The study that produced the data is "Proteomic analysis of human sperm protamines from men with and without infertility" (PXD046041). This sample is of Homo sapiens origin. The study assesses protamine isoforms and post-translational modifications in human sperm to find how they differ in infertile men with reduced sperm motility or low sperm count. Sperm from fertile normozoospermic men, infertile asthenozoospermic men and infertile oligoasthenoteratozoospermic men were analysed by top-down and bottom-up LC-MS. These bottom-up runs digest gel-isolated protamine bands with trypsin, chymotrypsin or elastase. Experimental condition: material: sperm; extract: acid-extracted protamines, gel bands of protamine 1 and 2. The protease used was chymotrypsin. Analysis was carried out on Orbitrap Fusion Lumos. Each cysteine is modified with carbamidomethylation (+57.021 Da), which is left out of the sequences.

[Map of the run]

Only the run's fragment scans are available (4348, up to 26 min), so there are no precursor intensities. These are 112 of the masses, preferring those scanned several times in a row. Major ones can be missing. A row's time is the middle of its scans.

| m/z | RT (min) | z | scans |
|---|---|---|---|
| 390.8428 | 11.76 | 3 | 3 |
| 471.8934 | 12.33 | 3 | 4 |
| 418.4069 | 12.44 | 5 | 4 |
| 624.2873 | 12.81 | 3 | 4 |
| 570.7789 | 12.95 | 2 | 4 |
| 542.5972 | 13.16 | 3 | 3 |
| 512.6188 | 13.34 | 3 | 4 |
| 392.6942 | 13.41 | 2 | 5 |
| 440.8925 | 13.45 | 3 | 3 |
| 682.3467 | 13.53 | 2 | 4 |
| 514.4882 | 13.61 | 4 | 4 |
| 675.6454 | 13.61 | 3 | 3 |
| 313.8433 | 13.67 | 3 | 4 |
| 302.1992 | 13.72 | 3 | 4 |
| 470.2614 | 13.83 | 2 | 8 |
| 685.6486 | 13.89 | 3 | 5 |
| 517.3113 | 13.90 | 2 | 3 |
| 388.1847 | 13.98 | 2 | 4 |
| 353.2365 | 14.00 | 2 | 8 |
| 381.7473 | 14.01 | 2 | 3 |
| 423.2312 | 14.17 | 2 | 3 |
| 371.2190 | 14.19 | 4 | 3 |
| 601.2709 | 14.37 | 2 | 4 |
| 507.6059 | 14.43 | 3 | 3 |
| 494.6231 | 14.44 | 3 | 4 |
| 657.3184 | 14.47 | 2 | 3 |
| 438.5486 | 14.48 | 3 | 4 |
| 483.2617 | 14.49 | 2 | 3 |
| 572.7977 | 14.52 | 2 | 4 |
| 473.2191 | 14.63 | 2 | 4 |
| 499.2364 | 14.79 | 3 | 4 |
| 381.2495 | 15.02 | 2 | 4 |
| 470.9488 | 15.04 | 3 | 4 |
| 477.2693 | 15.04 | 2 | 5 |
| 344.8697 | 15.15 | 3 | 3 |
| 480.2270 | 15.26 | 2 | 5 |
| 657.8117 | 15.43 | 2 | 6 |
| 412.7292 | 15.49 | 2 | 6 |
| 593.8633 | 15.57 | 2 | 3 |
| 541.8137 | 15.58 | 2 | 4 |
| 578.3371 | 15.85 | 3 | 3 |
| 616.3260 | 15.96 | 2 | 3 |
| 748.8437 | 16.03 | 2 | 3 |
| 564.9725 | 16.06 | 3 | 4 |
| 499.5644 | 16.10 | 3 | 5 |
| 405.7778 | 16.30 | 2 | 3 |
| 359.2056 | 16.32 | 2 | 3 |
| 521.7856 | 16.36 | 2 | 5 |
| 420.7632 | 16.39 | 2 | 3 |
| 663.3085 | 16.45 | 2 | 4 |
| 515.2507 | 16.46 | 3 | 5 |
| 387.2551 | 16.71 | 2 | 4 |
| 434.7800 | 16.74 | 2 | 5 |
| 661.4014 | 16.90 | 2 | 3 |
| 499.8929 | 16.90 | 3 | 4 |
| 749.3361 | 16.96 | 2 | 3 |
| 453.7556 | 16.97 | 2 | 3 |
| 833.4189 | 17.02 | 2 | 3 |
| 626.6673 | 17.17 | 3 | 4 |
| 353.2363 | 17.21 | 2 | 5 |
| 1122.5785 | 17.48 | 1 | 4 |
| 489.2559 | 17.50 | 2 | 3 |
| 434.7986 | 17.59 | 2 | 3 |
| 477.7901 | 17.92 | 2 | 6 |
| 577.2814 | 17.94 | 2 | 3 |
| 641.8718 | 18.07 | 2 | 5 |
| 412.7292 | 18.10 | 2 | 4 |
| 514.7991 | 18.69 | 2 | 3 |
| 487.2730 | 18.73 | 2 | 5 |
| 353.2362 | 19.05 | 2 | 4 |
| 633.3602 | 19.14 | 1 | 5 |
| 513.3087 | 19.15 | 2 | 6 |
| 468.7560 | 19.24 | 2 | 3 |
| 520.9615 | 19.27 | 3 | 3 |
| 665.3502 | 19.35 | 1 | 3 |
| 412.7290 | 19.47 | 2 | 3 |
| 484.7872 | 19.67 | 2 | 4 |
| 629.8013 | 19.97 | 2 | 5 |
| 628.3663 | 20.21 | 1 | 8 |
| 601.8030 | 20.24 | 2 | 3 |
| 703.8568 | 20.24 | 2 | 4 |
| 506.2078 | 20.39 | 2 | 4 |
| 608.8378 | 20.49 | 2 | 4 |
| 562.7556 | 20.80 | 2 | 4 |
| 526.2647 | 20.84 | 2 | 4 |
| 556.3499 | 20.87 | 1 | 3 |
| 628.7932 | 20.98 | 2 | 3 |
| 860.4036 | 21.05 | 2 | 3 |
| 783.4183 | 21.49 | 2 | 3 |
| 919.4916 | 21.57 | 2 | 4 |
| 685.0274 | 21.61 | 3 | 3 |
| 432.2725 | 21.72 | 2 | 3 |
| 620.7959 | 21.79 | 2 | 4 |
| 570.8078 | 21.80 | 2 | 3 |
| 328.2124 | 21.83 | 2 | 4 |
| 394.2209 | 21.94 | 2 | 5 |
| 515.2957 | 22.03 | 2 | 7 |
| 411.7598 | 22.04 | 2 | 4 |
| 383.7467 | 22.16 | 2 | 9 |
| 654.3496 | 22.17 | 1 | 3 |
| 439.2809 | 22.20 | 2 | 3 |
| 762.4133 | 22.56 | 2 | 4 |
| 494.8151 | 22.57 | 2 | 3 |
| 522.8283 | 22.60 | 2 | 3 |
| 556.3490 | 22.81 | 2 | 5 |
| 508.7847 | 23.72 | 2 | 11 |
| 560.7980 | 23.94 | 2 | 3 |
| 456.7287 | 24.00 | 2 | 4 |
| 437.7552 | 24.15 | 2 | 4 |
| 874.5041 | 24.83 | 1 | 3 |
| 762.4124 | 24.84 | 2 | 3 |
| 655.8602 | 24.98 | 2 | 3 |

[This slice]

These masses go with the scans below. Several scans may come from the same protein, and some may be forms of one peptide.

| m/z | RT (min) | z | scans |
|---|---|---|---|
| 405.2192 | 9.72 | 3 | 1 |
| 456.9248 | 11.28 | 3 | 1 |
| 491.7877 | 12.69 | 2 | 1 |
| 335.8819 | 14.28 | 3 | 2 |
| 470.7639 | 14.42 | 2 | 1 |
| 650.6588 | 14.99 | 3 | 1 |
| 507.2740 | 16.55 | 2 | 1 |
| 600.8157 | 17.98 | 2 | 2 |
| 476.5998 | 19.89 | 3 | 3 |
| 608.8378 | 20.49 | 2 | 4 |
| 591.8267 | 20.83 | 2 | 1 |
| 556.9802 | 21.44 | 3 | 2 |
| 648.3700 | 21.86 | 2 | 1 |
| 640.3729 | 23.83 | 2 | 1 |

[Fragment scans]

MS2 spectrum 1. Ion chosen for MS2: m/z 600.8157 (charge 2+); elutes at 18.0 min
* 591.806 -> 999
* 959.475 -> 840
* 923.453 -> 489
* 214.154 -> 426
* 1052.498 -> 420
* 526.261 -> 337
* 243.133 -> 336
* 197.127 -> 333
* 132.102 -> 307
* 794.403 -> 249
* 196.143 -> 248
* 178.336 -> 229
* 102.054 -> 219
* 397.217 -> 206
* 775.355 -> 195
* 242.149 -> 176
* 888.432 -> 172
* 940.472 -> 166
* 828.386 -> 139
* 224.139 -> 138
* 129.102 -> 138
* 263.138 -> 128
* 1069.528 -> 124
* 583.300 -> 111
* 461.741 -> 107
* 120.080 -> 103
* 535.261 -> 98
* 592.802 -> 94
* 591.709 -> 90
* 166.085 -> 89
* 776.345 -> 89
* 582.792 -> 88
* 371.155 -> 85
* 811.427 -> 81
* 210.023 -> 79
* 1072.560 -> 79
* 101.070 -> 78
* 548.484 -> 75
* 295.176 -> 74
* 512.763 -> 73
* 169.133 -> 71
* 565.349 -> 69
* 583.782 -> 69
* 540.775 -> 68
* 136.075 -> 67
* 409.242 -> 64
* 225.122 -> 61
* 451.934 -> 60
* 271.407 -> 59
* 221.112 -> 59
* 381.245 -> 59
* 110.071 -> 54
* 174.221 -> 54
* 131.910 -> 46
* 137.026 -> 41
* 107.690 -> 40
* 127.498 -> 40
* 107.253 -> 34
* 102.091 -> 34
Peaks accounted for: 101.070 [a1] | 102.054 [imm. E] | 132.102 [y1] | 214.154 [a2] | 224.139 [b2-H2O] | 225.122 [b2-NH3] | 242.149 [b2] | 243.133 [y2-H2O] | 295.176 [b3-H2O] | 397.217 [b7-H2O²⁺] | 409.242 [b4-NH3] | 461.741 [b8-H2O²⁺] | 526.261 [b9-H2O²⁺] | 535.261 [b9²⁺] | 565.349 [b5-NH3] | 591.806 [p-H2O²⁺] | 775.355 [y6] | 794.403 [b7-NH3] | 811.427 [b7] | 888.432 [y7] | 923.453 [b8-NH3] | 940.472 [b8] | 959.475 [y8] | 1052.498 [b9-NH3] | 1069.528 [b9] | 1072.560 [y9]
Peptide candidates:
  QLAIRNDEEL - near certain
From: Histone H2A type 1-A (H2AC1, Q96QV6) (or a close relative)

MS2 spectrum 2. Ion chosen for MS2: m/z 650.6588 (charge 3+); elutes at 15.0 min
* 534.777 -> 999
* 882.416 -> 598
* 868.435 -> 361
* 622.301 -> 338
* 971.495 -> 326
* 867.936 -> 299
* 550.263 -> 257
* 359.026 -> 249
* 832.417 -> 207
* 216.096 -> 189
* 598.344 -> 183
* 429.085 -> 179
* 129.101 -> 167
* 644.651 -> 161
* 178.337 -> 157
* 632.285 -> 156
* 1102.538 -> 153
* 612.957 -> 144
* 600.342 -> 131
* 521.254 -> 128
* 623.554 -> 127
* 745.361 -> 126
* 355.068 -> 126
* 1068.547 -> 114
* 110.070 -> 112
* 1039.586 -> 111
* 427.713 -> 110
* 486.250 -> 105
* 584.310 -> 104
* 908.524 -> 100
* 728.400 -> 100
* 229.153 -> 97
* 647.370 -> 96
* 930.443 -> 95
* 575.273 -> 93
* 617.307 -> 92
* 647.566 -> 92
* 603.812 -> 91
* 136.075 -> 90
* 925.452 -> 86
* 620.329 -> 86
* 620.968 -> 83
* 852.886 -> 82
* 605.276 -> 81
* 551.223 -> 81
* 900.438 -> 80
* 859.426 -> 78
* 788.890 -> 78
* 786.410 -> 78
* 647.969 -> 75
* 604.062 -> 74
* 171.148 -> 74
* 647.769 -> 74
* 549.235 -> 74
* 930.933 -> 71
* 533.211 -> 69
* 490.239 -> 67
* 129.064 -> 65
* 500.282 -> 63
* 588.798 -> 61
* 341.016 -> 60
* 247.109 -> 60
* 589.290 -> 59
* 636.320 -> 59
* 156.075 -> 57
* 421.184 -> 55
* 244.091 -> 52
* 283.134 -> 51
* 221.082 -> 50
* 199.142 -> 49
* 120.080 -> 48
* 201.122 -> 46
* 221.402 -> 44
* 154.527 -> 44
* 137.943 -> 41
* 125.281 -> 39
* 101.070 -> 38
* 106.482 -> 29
Peaks accounted for: 101.070 [imm. Q] | 110.070 [imm. H] | 216.096 [b2] | 229.153 [y2] | 486.250 [y8²⁺] | 490.239 [b9²⁺] | 534.777 [y9²⁺] | 584.310 [y5-NH3] | 644.651 [p-H2O³⁺] | 745.361 [b7] | 832.417 [y14²⁺] | 852.886 [b15-NH3²⁺] | 859.426 [y15-NH3²⁺] | 867.936 [y15²⁺] | 868.435 [y15²⁺ 13C] | 882.416 [b8] | 971.495 [y8] | 1068.547 [y9]
Peptide candidates:
  TNASSQRHPPCLSQ[+0.9840]RPL - toss-up
From: IQ domain-containing protein N (IQCN, Q9H0B3), if the peptide is right

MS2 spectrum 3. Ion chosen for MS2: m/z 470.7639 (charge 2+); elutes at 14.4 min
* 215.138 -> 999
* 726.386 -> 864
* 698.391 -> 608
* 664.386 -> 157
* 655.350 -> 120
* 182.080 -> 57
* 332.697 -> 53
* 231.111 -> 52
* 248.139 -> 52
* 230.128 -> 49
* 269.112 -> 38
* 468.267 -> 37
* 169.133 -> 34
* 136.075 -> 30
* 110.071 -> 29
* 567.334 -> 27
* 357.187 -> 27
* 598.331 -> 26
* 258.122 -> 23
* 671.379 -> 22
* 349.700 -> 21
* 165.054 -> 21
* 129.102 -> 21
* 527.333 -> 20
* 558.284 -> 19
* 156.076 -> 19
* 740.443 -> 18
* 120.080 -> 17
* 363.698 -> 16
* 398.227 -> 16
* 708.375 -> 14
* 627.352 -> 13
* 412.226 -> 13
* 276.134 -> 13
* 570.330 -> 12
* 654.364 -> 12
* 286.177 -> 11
Peaks accounted for: 215.138 [y2] | 286.177 [y3] | 357.187 [b3] | 363.698 [b8²⁺] | 412.226 [b9²⁺] | 598.331 [b6] | 627.352 [a7] | 655.350 [b7] | 698.391 [a8] | 708.375 [b8-H2O] | 726.386 [b8] | 740.443 [y8]
Peptide candidates:
  AERIGAGAPV - near certain
From: Histone H2A type 1-A (H2AC1, Q96QV6)

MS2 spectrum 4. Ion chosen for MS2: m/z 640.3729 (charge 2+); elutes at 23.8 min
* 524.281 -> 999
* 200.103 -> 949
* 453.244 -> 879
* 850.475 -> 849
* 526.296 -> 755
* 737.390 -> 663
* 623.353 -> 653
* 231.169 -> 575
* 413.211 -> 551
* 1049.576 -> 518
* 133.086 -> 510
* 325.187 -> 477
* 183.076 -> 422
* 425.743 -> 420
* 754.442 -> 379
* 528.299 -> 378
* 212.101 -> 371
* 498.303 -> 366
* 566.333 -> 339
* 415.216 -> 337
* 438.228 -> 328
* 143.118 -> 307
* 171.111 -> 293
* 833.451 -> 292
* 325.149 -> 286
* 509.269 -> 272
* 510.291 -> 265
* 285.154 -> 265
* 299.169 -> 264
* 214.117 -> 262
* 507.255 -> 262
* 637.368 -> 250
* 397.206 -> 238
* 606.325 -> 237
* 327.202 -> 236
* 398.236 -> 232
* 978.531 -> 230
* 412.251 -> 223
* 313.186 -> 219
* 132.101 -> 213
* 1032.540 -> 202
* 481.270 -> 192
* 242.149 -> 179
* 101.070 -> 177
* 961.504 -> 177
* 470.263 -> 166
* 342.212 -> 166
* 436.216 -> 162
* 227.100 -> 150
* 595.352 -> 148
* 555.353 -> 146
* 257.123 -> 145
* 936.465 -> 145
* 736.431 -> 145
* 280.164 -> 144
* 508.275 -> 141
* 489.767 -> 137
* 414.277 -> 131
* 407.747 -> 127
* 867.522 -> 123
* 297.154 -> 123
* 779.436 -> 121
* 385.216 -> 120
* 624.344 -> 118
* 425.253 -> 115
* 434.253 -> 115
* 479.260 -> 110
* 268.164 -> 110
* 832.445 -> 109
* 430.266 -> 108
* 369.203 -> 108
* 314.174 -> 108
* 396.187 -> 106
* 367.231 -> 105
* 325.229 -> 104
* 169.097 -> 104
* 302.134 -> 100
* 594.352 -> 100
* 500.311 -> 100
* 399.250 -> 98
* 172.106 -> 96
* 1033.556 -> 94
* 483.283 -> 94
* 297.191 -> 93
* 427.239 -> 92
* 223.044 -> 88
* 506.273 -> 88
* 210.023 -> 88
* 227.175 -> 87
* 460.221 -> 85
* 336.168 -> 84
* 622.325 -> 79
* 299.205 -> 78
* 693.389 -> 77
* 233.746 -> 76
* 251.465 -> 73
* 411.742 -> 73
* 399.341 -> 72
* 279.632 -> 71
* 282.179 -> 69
Peaks accounted for: 101.070 [imm. Q] | 132.101 [y1] | 172.106 [a2] | 183.076 [b2-NH3] | 200.103 [b2] | 214.117 [int GGV] | 231.169 [y2] | 257.123 [b3] | 299.169 [int QAV] | 313.186 [int IQA] | 325.187 [int LPN] | 327.202 [int GGVL] | 367.231 [int GVLP] | 385.216 [a5] | 396.187 [b5-NH3] | 412.251 [y4-H2O] | 413.211 [b5] | 430.266 [y4] | 453.244 [int PNIQ] | 498.303 [a6] | 509.269 [b6-NH3] | 524.281 [int PNIQA] | 526.296 [b6] | 595.352 [a7] | 606.325 [b7-NH3] | 623.353 [b7] | 737.390 [b8] | 754.442 [y7] | 833.451 [b9-NH3] | 850.475 [b9] | 867.522 [y8] | 961.504 [b10-NH3] | 978.531 [b10] | 1032.540 [b11-NH3] | 1049.576 [b11]
Peptide candidates:
  AQGGVLPNIQAVL - near certain
From: Histone H2A type 1-A (H2AC1, Q96QV6) (or a close relative)

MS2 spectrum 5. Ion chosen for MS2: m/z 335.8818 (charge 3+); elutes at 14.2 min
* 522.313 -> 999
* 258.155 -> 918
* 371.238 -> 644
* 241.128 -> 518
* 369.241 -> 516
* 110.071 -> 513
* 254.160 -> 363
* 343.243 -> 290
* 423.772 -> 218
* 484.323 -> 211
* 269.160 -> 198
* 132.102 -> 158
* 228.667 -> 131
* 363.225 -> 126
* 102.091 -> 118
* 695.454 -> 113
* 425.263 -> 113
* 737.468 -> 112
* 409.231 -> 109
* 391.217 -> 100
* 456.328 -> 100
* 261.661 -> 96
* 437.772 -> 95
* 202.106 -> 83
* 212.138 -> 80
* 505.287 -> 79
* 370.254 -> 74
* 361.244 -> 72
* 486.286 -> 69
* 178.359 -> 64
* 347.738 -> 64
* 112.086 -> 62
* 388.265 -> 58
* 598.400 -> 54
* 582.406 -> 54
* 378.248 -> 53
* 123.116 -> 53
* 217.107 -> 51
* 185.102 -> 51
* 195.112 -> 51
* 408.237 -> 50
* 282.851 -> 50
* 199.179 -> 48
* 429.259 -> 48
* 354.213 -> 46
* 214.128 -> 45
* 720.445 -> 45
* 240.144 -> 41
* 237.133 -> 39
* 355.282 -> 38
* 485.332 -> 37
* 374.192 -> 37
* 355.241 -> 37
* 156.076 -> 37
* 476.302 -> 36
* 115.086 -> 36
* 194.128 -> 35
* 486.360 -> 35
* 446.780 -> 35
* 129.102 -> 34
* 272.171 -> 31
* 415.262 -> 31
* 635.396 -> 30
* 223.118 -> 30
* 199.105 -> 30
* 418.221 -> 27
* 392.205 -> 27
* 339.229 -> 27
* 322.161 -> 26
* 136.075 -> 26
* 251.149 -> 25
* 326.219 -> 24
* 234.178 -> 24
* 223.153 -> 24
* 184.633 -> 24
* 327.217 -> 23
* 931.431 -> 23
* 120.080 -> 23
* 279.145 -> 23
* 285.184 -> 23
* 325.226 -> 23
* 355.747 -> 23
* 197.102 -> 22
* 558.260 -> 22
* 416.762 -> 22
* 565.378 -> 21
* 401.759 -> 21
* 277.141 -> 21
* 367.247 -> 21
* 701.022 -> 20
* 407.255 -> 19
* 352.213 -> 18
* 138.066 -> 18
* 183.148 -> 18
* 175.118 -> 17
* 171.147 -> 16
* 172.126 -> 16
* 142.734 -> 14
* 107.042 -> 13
Peaks accounted for: 110.071 [imm. H] | 112.086 [imm. R-NH3] | 132.102 [y1] | 240.144 [b2-H2O] | 241.128 [b2-NH3] | 251.149 [y2-H2O] | 254.160 [int PR] | 258.155 [b2] | 261.661 [y4²⁺] | 269.160 [y2] | 343.243 [a3] | 354.213 [b3-NH3] | 369.241 [b6²⁺] | 371.238 [b3] | 391.217 [int PRH] | 408.237 [y3-NH3] | 425.263 [y3] | 429.259 [b7-NH3²⁺] | 437.772 [b7²⁺] | 456.328 [a4] | 484.323 [b4] | 505.287 [y4-NH3] | 522.313 [y4] | 635.396 [y5] | 720.445 [b6-NH3] | 737.468 [b6]
Peptide candidates:
  TRIIPRHL - near certain
From: Histone H2A type 1-A (H2AC1, Q96QV6) (or a close relative)

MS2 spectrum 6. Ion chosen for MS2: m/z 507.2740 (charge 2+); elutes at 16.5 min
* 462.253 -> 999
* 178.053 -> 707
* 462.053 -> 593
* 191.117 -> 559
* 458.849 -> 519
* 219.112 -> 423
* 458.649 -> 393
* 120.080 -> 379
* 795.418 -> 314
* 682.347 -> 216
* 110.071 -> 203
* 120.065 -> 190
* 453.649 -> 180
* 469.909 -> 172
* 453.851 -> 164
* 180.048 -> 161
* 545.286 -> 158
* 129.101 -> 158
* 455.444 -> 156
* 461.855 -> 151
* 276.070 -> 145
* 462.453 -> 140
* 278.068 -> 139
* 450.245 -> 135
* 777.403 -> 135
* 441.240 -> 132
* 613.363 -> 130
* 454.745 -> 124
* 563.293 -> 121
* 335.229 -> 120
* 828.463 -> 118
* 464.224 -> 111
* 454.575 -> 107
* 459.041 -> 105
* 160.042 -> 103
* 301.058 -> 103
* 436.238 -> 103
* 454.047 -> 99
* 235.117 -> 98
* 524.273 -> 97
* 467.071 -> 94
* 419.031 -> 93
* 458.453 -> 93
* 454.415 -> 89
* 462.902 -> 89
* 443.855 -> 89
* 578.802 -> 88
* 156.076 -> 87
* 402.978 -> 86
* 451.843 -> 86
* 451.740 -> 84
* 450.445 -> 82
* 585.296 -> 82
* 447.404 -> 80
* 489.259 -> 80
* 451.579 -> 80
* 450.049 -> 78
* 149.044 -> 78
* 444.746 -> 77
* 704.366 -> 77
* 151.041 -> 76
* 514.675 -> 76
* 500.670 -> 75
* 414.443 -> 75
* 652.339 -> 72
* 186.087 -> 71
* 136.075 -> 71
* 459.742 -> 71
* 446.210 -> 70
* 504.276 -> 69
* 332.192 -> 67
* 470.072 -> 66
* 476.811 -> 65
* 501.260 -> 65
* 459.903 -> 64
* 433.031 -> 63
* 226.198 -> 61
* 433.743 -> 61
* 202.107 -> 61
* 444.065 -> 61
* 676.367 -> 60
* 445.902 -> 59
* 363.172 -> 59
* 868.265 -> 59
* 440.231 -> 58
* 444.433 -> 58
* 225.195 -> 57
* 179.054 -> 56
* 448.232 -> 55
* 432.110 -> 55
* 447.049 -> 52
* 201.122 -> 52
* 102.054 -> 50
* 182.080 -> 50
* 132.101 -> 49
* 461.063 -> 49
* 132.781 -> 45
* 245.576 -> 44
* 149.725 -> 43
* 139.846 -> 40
Peaks accounted for: 102.054 [y1-H2O] | 110.071 [imm. H] | 120.065 [y1] | 120.080 [imm. F] | 191.117 [a2] | 201.122 [y2-H2O] | 219.112 [b2] | 332.192 [b3] | 363.172 [int PHQ] | 448.232 [y4] | 464.224 [int PHQT] | 563.293 [int PHQTV] | 585.296 [y5] | 682.347 [y6] | 777.403 [b7-H2O] | 795.418 [b7]
Peptide candidates:
  AFLPHQTVT - very likely
From: IQ domain-containing protein N (IQCN, Q9H0B3)

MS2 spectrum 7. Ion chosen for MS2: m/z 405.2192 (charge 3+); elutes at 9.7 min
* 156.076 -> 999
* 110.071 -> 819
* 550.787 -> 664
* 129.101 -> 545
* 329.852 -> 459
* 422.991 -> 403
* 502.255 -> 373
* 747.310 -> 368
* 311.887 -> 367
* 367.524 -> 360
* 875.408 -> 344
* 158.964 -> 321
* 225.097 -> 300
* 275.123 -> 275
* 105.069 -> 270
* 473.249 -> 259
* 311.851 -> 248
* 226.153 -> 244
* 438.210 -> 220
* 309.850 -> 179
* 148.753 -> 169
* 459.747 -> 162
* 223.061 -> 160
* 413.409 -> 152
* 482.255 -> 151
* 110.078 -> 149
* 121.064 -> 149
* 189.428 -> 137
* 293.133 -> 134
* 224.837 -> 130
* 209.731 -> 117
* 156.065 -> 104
Peaks accounted for: 110.071 [imm. H] | 156.076 [y1] | 225.097 [int SH] | 226.153 [int PK] | 275.123 [y2-H2O] | 293.133 [y2] | 367.524 [y9³⁺] | 438.210 [y7²⁺] | 502.255 [y8²⁺] | 550.787 [y9²⁺] | 747.310 [y6] | 875.408 [y7]
Peptide candidates:
  LPKKTESHHH - near certain
From: Histone H2A type 1-A (H2AC1, Q96QV6)

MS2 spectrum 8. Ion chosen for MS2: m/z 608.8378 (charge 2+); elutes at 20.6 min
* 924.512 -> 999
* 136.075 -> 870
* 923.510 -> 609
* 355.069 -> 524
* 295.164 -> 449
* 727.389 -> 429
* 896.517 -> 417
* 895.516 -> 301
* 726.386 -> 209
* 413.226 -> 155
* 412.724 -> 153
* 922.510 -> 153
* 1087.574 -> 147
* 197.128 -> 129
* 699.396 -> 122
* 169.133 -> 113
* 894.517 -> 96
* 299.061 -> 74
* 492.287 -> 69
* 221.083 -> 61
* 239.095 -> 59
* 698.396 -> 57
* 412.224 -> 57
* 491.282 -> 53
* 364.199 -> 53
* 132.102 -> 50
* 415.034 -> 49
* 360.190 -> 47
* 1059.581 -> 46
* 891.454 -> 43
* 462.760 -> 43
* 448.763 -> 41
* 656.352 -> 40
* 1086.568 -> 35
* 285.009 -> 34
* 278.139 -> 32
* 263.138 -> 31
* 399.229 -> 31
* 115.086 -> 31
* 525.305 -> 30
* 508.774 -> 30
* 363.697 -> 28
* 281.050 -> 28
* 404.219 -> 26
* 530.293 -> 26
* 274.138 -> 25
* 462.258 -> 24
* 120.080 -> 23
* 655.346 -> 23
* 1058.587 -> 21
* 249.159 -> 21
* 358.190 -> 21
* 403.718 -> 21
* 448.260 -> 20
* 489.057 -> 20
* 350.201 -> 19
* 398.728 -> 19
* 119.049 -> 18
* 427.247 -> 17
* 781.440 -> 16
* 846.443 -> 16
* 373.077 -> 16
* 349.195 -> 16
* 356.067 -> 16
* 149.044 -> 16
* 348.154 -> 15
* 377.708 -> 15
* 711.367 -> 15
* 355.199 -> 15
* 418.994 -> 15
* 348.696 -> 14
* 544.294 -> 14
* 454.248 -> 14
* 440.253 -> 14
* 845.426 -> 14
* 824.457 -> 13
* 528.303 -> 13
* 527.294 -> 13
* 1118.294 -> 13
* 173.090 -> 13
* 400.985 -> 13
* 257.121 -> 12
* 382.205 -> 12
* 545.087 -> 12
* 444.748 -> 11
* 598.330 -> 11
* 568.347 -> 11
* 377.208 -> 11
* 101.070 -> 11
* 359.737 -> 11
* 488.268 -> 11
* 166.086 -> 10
Against scan 3, the neutral mass is about 276.15 Da heavier. The peaks in common include that scan's b6, b7, b8, b8²⁺ and b9²⁺. Shifted by that mass: that scan's y2 to 491.282 (y4 here).
Peaks accounted for: 132.102 [y1] | 136.075 [imm. Y] | 173.090 [a2] | 257.121 [int GAGA] | 295.164 [y2] | 360.190 [int PVY] | 363.697 [b8²⁺] | 412.224 [b9²⁺] | 491.282 [y4] | 527.294 [b5] | 598.330 [b6] | 655.346 [b7] | 698.396 [a8] | 726.386 [b8] | 894.517 [a10] | 922.510 [b10]
Peptide candidates:
  AERIGAGAPVYL - near certain
From: Histone H2A type 1-A (H2AC1, Q96QV6)

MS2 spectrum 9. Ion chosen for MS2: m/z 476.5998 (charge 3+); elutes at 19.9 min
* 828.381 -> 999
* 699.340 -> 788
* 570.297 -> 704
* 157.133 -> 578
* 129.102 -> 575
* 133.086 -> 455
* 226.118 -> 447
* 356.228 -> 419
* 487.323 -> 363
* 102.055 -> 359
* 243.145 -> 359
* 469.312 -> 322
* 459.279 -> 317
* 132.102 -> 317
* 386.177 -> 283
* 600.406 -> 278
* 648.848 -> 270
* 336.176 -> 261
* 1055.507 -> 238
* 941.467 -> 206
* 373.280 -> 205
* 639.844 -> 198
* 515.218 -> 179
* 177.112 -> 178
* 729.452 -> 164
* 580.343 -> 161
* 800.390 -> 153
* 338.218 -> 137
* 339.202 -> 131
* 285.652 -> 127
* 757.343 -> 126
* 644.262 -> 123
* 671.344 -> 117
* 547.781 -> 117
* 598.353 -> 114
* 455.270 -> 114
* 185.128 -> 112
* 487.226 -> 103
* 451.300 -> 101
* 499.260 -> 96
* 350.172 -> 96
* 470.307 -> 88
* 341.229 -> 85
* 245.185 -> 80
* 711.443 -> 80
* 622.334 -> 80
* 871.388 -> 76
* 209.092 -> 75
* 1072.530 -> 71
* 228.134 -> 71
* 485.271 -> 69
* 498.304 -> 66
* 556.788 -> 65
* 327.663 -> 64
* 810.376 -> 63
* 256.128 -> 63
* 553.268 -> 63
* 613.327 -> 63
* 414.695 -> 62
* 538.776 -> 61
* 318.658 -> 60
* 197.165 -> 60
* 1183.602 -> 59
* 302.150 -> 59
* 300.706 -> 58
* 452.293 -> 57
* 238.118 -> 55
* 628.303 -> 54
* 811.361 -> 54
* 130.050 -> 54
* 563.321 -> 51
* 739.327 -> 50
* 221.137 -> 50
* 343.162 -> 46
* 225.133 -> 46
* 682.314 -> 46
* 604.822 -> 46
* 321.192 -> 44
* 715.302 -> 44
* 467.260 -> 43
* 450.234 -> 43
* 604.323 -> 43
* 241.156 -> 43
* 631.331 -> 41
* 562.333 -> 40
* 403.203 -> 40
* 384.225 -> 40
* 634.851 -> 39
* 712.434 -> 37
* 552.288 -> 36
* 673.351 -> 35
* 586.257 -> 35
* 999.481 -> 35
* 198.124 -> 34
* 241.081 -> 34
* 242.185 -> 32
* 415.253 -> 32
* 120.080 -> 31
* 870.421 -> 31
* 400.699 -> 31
Peaks accounted for: 102.055 [imm. E] | 132.102 [y1] | 157.133 [a2] | 185.128 [b2] | 228.134 [int LN] | 242.185 [int KL] | 243.145 [int NK] | 245.185 [y2] | 285.652 [b5²⁺] | 300.706 [y5²⁺] | 341.229 [b3] | 350.172 [b6²⁺] | 356.228 [int LNK] | 373.280 [y3] | 386.177 [int RND] | 414.695 [b7²⁺] | 455.270 [b4] | 469.312 [y4-H2O] | 485.271 [int ELNK] | 487.323 [y4] | 499.260 [int IRND] | 515.218 [int RNDE] | 552.288 [b5-H2O] | 553.268 [b5-NH3] | 570.297 [b5] | 600.406 [y5] | 613.327 [y10-H2O²⁺] | 622.334 [y10²⁺] | 639.844 [b11-H2O²⁺] | 648.848 [b11²⁺] | 671.344 [a6] | 682.314 [b6-NH3] | 699.340 [b6] | 711.443 [y6-H2O] | 729.452 [y6] | 800.390 [a7] | 810.376 [b7-H2O] | 811.361 [b7-NH3] | 828.381 [b7] | 941.467 [b8] | 1055.507 [b9] | 1183.602 [b10]
Peptide candidates:
  AIRNDEELNKLL - near certain
From: Histone H2A type 1-A (H2AC1, Q96QV6) (or a close relative)

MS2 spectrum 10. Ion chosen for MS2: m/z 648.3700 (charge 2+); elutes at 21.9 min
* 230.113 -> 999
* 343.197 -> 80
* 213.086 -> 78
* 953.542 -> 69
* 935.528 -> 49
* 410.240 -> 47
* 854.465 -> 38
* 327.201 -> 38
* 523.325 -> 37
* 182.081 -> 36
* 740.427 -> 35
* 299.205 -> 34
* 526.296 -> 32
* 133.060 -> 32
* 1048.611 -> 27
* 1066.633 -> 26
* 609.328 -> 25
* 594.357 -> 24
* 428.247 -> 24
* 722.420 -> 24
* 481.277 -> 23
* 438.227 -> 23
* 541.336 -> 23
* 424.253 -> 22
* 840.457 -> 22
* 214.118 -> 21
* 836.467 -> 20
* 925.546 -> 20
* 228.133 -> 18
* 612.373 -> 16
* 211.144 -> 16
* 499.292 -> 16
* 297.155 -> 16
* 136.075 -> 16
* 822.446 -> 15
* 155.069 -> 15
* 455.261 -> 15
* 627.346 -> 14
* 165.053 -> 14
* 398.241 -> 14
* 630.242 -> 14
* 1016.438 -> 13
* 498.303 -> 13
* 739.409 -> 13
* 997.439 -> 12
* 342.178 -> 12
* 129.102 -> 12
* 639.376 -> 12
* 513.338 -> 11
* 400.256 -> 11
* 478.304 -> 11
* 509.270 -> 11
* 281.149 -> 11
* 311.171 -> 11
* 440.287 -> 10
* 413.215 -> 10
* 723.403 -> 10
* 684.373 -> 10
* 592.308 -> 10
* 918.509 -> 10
Peaks accounted for: 133.060 [y1] | 211.144 [int LP] | 213.086 [y2-NH3] | 214.118 [int GGV] | 228.133 [b3] | 230.113 [y2] | 299.205 [a4] | 327.201 [b4] | 342.178 [int QGGV] | 343.197 [y3] | 400.256 [a5] | 410.240 [b5-H2O] | 424.253 [y4-H2O] | 428.247 [b5] | 499.292 [y5] | 513.338 [a6] | 523.325 [b6-H2O] | 541.336 [b6] | 594.357 [b7-H2O] | 612.373 [b7] | 639.376 [p-H2O²⁺] | 684.373 [y7] | 722.420 [b8-H2O] | 723.403 [b8-NH3] | 740.427 [b8] | 836.467 [b10-H2O] | 854.465 [b10] | 925.546 [a11] | 935.528 [b11-H2O] | 953.542 [b11] | 1048.611 [b12-H2O] | 1066.633 [b12]
Peptide candidates:
  LGGVTIAQGGVLPN - near certain
From: Histone H2A type 1-A (H2AC1, Q96QV6) (or a close relative)

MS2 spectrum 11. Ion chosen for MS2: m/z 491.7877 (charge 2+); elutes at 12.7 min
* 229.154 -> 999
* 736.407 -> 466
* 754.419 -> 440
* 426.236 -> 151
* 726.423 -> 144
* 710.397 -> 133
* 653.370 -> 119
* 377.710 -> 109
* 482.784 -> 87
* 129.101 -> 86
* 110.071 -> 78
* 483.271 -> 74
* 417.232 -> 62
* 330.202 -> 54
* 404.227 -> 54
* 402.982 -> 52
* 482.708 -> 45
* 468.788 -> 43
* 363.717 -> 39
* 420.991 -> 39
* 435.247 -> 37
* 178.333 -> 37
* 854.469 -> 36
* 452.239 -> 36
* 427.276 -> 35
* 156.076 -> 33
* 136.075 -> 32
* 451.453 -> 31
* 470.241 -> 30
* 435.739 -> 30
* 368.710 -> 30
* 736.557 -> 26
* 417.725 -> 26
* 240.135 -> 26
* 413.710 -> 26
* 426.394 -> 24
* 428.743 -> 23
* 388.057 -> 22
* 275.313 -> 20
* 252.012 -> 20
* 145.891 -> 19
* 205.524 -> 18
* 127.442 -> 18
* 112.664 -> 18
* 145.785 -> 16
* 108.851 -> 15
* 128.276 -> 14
Peaks accounted for: 229.154 [y2] | 330.202 [y3] | 368.710 [b7-H2O²⁺] | 377.710 [b7²⁺] | 417.232 [b8-H2O²⁺] | 417.725 [b8-NH3²⁺] | 426.236 [b8²⁺] | 427.276 [b4] | 482.784 [p-H2O²⁺] | 483.271 [p-NH3²⁺] | 653.370 [b6] | 726.423 [a7] | 736.407 [b7-H2O] | 754.419 [b7] | 854.469 [y8]
Peptide candidates:
  KARAPETPL - near certain
From: IQ domain-containing protein N (IQCN, Q9H0B3)

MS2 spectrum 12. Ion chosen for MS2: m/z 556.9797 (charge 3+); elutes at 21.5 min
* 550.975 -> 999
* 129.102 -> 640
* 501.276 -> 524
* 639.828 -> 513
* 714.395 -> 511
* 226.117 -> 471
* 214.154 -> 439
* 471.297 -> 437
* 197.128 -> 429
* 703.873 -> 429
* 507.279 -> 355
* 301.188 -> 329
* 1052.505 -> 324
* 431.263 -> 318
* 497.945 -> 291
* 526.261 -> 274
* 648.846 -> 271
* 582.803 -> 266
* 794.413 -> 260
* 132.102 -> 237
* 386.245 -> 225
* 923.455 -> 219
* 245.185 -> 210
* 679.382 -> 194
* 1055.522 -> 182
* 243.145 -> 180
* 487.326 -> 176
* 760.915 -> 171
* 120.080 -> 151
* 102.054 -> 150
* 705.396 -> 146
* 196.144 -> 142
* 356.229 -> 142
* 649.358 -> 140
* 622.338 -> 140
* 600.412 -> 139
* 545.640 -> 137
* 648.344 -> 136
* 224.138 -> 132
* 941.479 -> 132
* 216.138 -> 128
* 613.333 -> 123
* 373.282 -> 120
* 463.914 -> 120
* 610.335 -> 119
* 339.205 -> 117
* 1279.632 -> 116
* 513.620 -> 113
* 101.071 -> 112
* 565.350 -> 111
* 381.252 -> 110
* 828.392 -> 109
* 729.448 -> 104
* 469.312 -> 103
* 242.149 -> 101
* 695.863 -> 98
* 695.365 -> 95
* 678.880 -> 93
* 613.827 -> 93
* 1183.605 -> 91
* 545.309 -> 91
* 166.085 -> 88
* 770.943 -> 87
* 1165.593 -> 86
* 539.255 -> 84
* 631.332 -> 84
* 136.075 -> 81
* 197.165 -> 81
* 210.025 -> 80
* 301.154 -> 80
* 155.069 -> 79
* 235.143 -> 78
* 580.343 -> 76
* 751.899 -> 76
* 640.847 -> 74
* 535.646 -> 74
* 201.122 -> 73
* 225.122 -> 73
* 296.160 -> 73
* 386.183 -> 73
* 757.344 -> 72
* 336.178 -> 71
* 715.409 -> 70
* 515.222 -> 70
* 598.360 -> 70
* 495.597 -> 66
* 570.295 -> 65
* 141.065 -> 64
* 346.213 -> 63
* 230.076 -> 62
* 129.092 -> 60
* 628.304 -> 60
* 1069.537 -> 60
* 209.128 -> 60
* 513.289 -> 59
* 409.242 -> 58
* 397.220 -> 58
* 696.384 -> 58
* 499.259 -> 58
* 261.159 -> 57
Compared with scan 9, the neutral mass is about 241.14 Da heavier. Shared peaks include scan 9's y1, y2, y3, y4, y5, y6 and y10²⁺. Moved by the same mass: that scan's b7 to 1069.537 (b9 here).
Peaks accounted for: 101.071 [a1] | 102.054 [imm. E] | 132.102 [y1] | 214.154 [a2] | 224.138 [b2-H2O] | 225.122 [b2-NH3] | 230.076 [int ND] | 242.149 [b2] | 243.145 [int NK] | 245.185 [y2] | 296.160 [b3-NH3] | 356.229 [y6-H2O²⁺] | 373.282 [y3] | 386.183 [int RND] | 397.220 [b7-H2O²⁺] | 409.242 [b4-NH3] | 469.312 [y4-H2O] | 487.326 [y4] | 515.222 [int RNDE] | 526.261 [b9-H2O²⁺] | 550.975 [p-H2O³⁺] | 565.350 [b5-NH3] | 582.803 [b10-H2O²⁺] | 600.412 [y5] | 613.333 [y10-H2O²⁺] | 613.827 [y10-NH3²⁺] | 622.338 [y10²⁺] | 639.828 [b11-H2O²⁺] | 678.880 [y11²⁺] | 679.382 [b6-NH3] | 703.873 [b12-H2O²⁺] | 705.396 [y12-H2O²⁺] | 714.395 [y12²⁺] | 729.448 [y6] | 760.915 [b13-NH3²⁺] | 770.943 [y13²⁺] | 794.413 [b7-NH3] | 923.455 [b8-NH3] | 1052.505 [b9-NH3] | 1069.537 [b9] | 1165.593 [b10-NH3] | 1279.632 [b11-NH3]
Peptide candidates:
  QLAIRNDEELNKLL - near certain
From: Histone H2A type 1-A (H2AC1, Q96QV6) (or a close relative)

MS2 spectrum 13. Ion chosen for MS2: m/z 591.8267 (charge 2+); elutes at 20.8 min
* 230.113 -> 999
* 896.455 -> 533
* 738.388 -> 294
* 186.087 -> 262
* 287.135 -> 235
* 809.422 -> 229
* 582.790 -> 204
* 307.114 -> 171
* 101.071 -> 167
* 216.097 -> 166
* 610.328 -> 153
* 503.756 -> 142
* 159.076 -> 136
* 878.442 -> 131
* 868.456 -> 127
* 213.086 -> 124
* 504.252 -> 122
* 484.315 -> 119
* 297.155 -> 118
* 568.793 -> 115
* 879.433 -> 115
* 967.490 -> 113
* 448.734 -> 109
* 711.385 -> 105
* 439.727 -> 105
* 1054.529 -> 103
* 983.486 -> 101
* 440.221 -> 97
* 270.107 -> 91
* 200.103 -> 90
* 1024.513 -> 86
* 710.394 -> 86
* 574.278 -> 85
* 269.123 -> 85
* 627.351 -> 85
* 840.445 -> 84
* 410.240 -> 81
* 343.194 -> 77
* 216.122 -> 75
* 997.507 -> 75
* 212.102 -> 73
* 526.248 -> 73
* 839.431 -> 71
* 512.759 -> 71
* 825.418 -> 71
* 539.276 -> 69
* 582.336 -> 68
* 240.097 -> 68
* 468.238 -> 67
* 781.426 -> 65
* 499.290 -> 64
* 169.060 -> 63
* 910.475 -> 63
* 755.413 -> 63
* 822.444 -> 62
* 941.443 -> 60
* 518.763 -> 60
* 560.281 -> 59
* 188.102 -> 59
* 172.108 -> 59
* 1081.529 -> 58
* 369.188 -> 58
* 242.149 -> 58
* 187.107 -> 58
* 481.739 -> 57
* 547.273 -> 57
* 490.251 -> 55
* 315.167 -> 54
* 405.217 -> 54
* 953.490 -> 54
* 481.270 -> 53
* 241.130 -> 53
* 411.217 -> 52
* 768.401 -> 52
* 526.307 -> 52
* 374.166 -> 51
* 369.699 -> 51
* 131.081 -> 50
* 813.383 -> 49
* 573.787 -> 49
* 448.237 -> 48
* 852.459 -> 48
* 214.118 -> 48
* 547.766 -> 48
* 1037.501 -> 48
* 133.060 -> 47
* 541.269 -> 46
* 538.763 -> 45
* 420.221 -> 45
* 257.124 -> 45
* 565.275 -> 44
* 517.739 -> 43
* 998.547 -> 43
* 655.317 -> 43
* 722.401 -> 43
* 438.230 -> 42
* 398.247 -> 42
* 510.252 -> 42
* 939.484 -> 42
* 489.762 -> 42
Against scan 10, the neutral mass is about 113.09 Da lighter. Shared peaks include scan 10's y1, y2 and y3. Shifted by that mass: scan 10's b4 to 214.118 (b3 here), b5 to 315.167 (b4 here), b7 to 499.290 (b6 here), b8 to 627.351 (b7 here), b11 to 840.445 (b10 here).
Peaks accounted for: 101.071 [imm. Q] | 133.060 [y1] | 212.102 [y2-H2O] | 213.086 [y2-NH3] | 214.118 [b3] | 230.113 [y2] | 257.124 [int AQG] | 297.155 [b4-H2O] | 315.167 [b4] | 343.194 [y3] | 410.240 [b5-H2O] | 481.270 [b6-H2O] | 499.290 [b6] | 539.276 [y6-NH3] | 610.328 [b7-NH3] | 627.351 [b7] | 738.388 [y8-NH3] | 755.413 [y8] | 822.444 [b10-H2O] | 840.445 [b10]
Peptide candidates:
  GGVTIAQGGVLPN - near certain
From: Histone H2A type 1-A (H2AC1, Q96QV6) (or a close relative)

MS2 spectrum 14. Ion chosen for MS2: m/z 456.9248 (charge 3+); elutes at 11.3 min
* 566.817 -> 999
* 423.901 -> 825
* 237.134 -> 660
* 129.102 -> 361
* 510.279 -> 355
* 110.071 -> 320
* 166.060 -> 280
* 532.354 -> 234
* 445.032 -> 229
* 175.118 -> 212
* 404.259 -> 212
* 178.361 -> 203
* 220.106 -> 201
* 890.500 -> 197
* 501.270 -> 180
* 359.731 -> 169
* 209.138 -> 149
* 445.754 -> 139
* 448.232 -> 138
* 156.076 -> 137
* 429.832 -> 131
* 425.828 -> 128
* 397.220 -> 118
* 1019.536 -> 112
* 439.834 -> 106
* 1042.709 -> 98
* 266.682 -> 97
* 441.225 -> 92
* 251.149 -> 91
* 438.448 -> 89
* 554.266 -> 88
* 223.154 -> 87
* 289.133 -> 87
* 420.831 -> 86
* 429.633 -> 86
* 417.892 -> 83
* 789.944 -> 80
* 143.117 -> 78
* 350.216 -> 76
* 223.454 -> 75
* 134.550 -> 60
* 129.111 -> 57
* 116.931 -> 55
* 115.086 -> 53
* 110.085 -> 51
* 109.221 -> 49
Peaks accounted for: 110.071 [imm. H] | 175.118 [y1] | 209.138 [a2] | 223.154 [int HI-CO] | 237.134 [b2] | 251.149 [int HI] | 266.682 [y4²⁺] | 350.216 [b3] | 359.731 [y6²⁺] | 404.259 [y3] | 423.901 [y11³⁺] | 445.754 [y8²⁺] | 501.270 [y9-H2O²⁺] | 510.279 [y9²⁺] | 532.354 [y4] | 566.817 [y10²⁺] | 890.500 [y8] | 1019.536 [y9]
Peptide candidates:
  VHIEGDSVKTKR - near certain
From: IQ domain-containing protein N (IQCN, Q9H0B3)

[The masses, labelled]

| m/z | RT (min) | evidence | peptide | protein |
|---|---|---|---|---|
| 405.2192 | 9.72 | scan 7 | LPKKTESHHH | H2AC1 |
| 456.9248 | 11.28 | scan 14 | VHIEGDSVKTKR | IQCN |
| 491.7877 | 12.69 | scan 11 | KARAPETPL | IQCN |
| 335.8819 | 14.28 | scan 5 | TRIIPRHL | H2AC1 (or a close relative) |
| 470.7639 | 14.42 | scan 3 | AERIGAGAPV | H2AC1 |
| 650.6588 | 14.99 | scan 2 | TNASSQRHPPCLSQ[+0.9840]RPL (only a guess) | IQCN, if the peptide is right |
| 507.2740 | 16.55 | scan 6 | AFLPHQTVT | IQCN |
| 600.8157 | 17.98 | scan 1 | QLAIRNDEEL | H2AC1 (or a close relative) |
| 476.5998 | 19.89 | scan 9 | AIRNDEELNKLL | H2AC1 (or a close relative) |
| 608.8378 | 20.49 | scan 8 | AERIGAGAPVYL | H2AC1 |
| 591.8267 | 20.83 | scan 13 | GGVTIAQGGVLPN | H2AC1 (or a close relative) |
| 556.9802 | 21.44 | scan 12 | QLAIRNDEELNKLL | H2AC1 (or a close relative) |
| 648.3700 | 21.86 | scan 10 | LGGVTIAQGGVLPN | H2AC1 (or a close relative) |
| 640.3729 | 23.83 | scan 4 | AQGGVLPNIQAVL | H2AC1 (or a close relative) |

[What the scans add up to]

- Scans 1, 3, 4, 5, 7, 8, 9, 10, 12 and 13: 10 peptides of Histone H2A type 1-A (H2AC1, Q96QV6). These scans cover residues 41-52 and 77-126 of its 131 residues. 7 of the peptides could also come from a close relative.
- Scans 6, 11 and 14: 3 peptides of IQ domain-containing protein N (IQCN, Q9H0B3). These scans cover residues 236-244, 272-283 and 290-298 of its 1180 residues. Scan 2 may belong here too.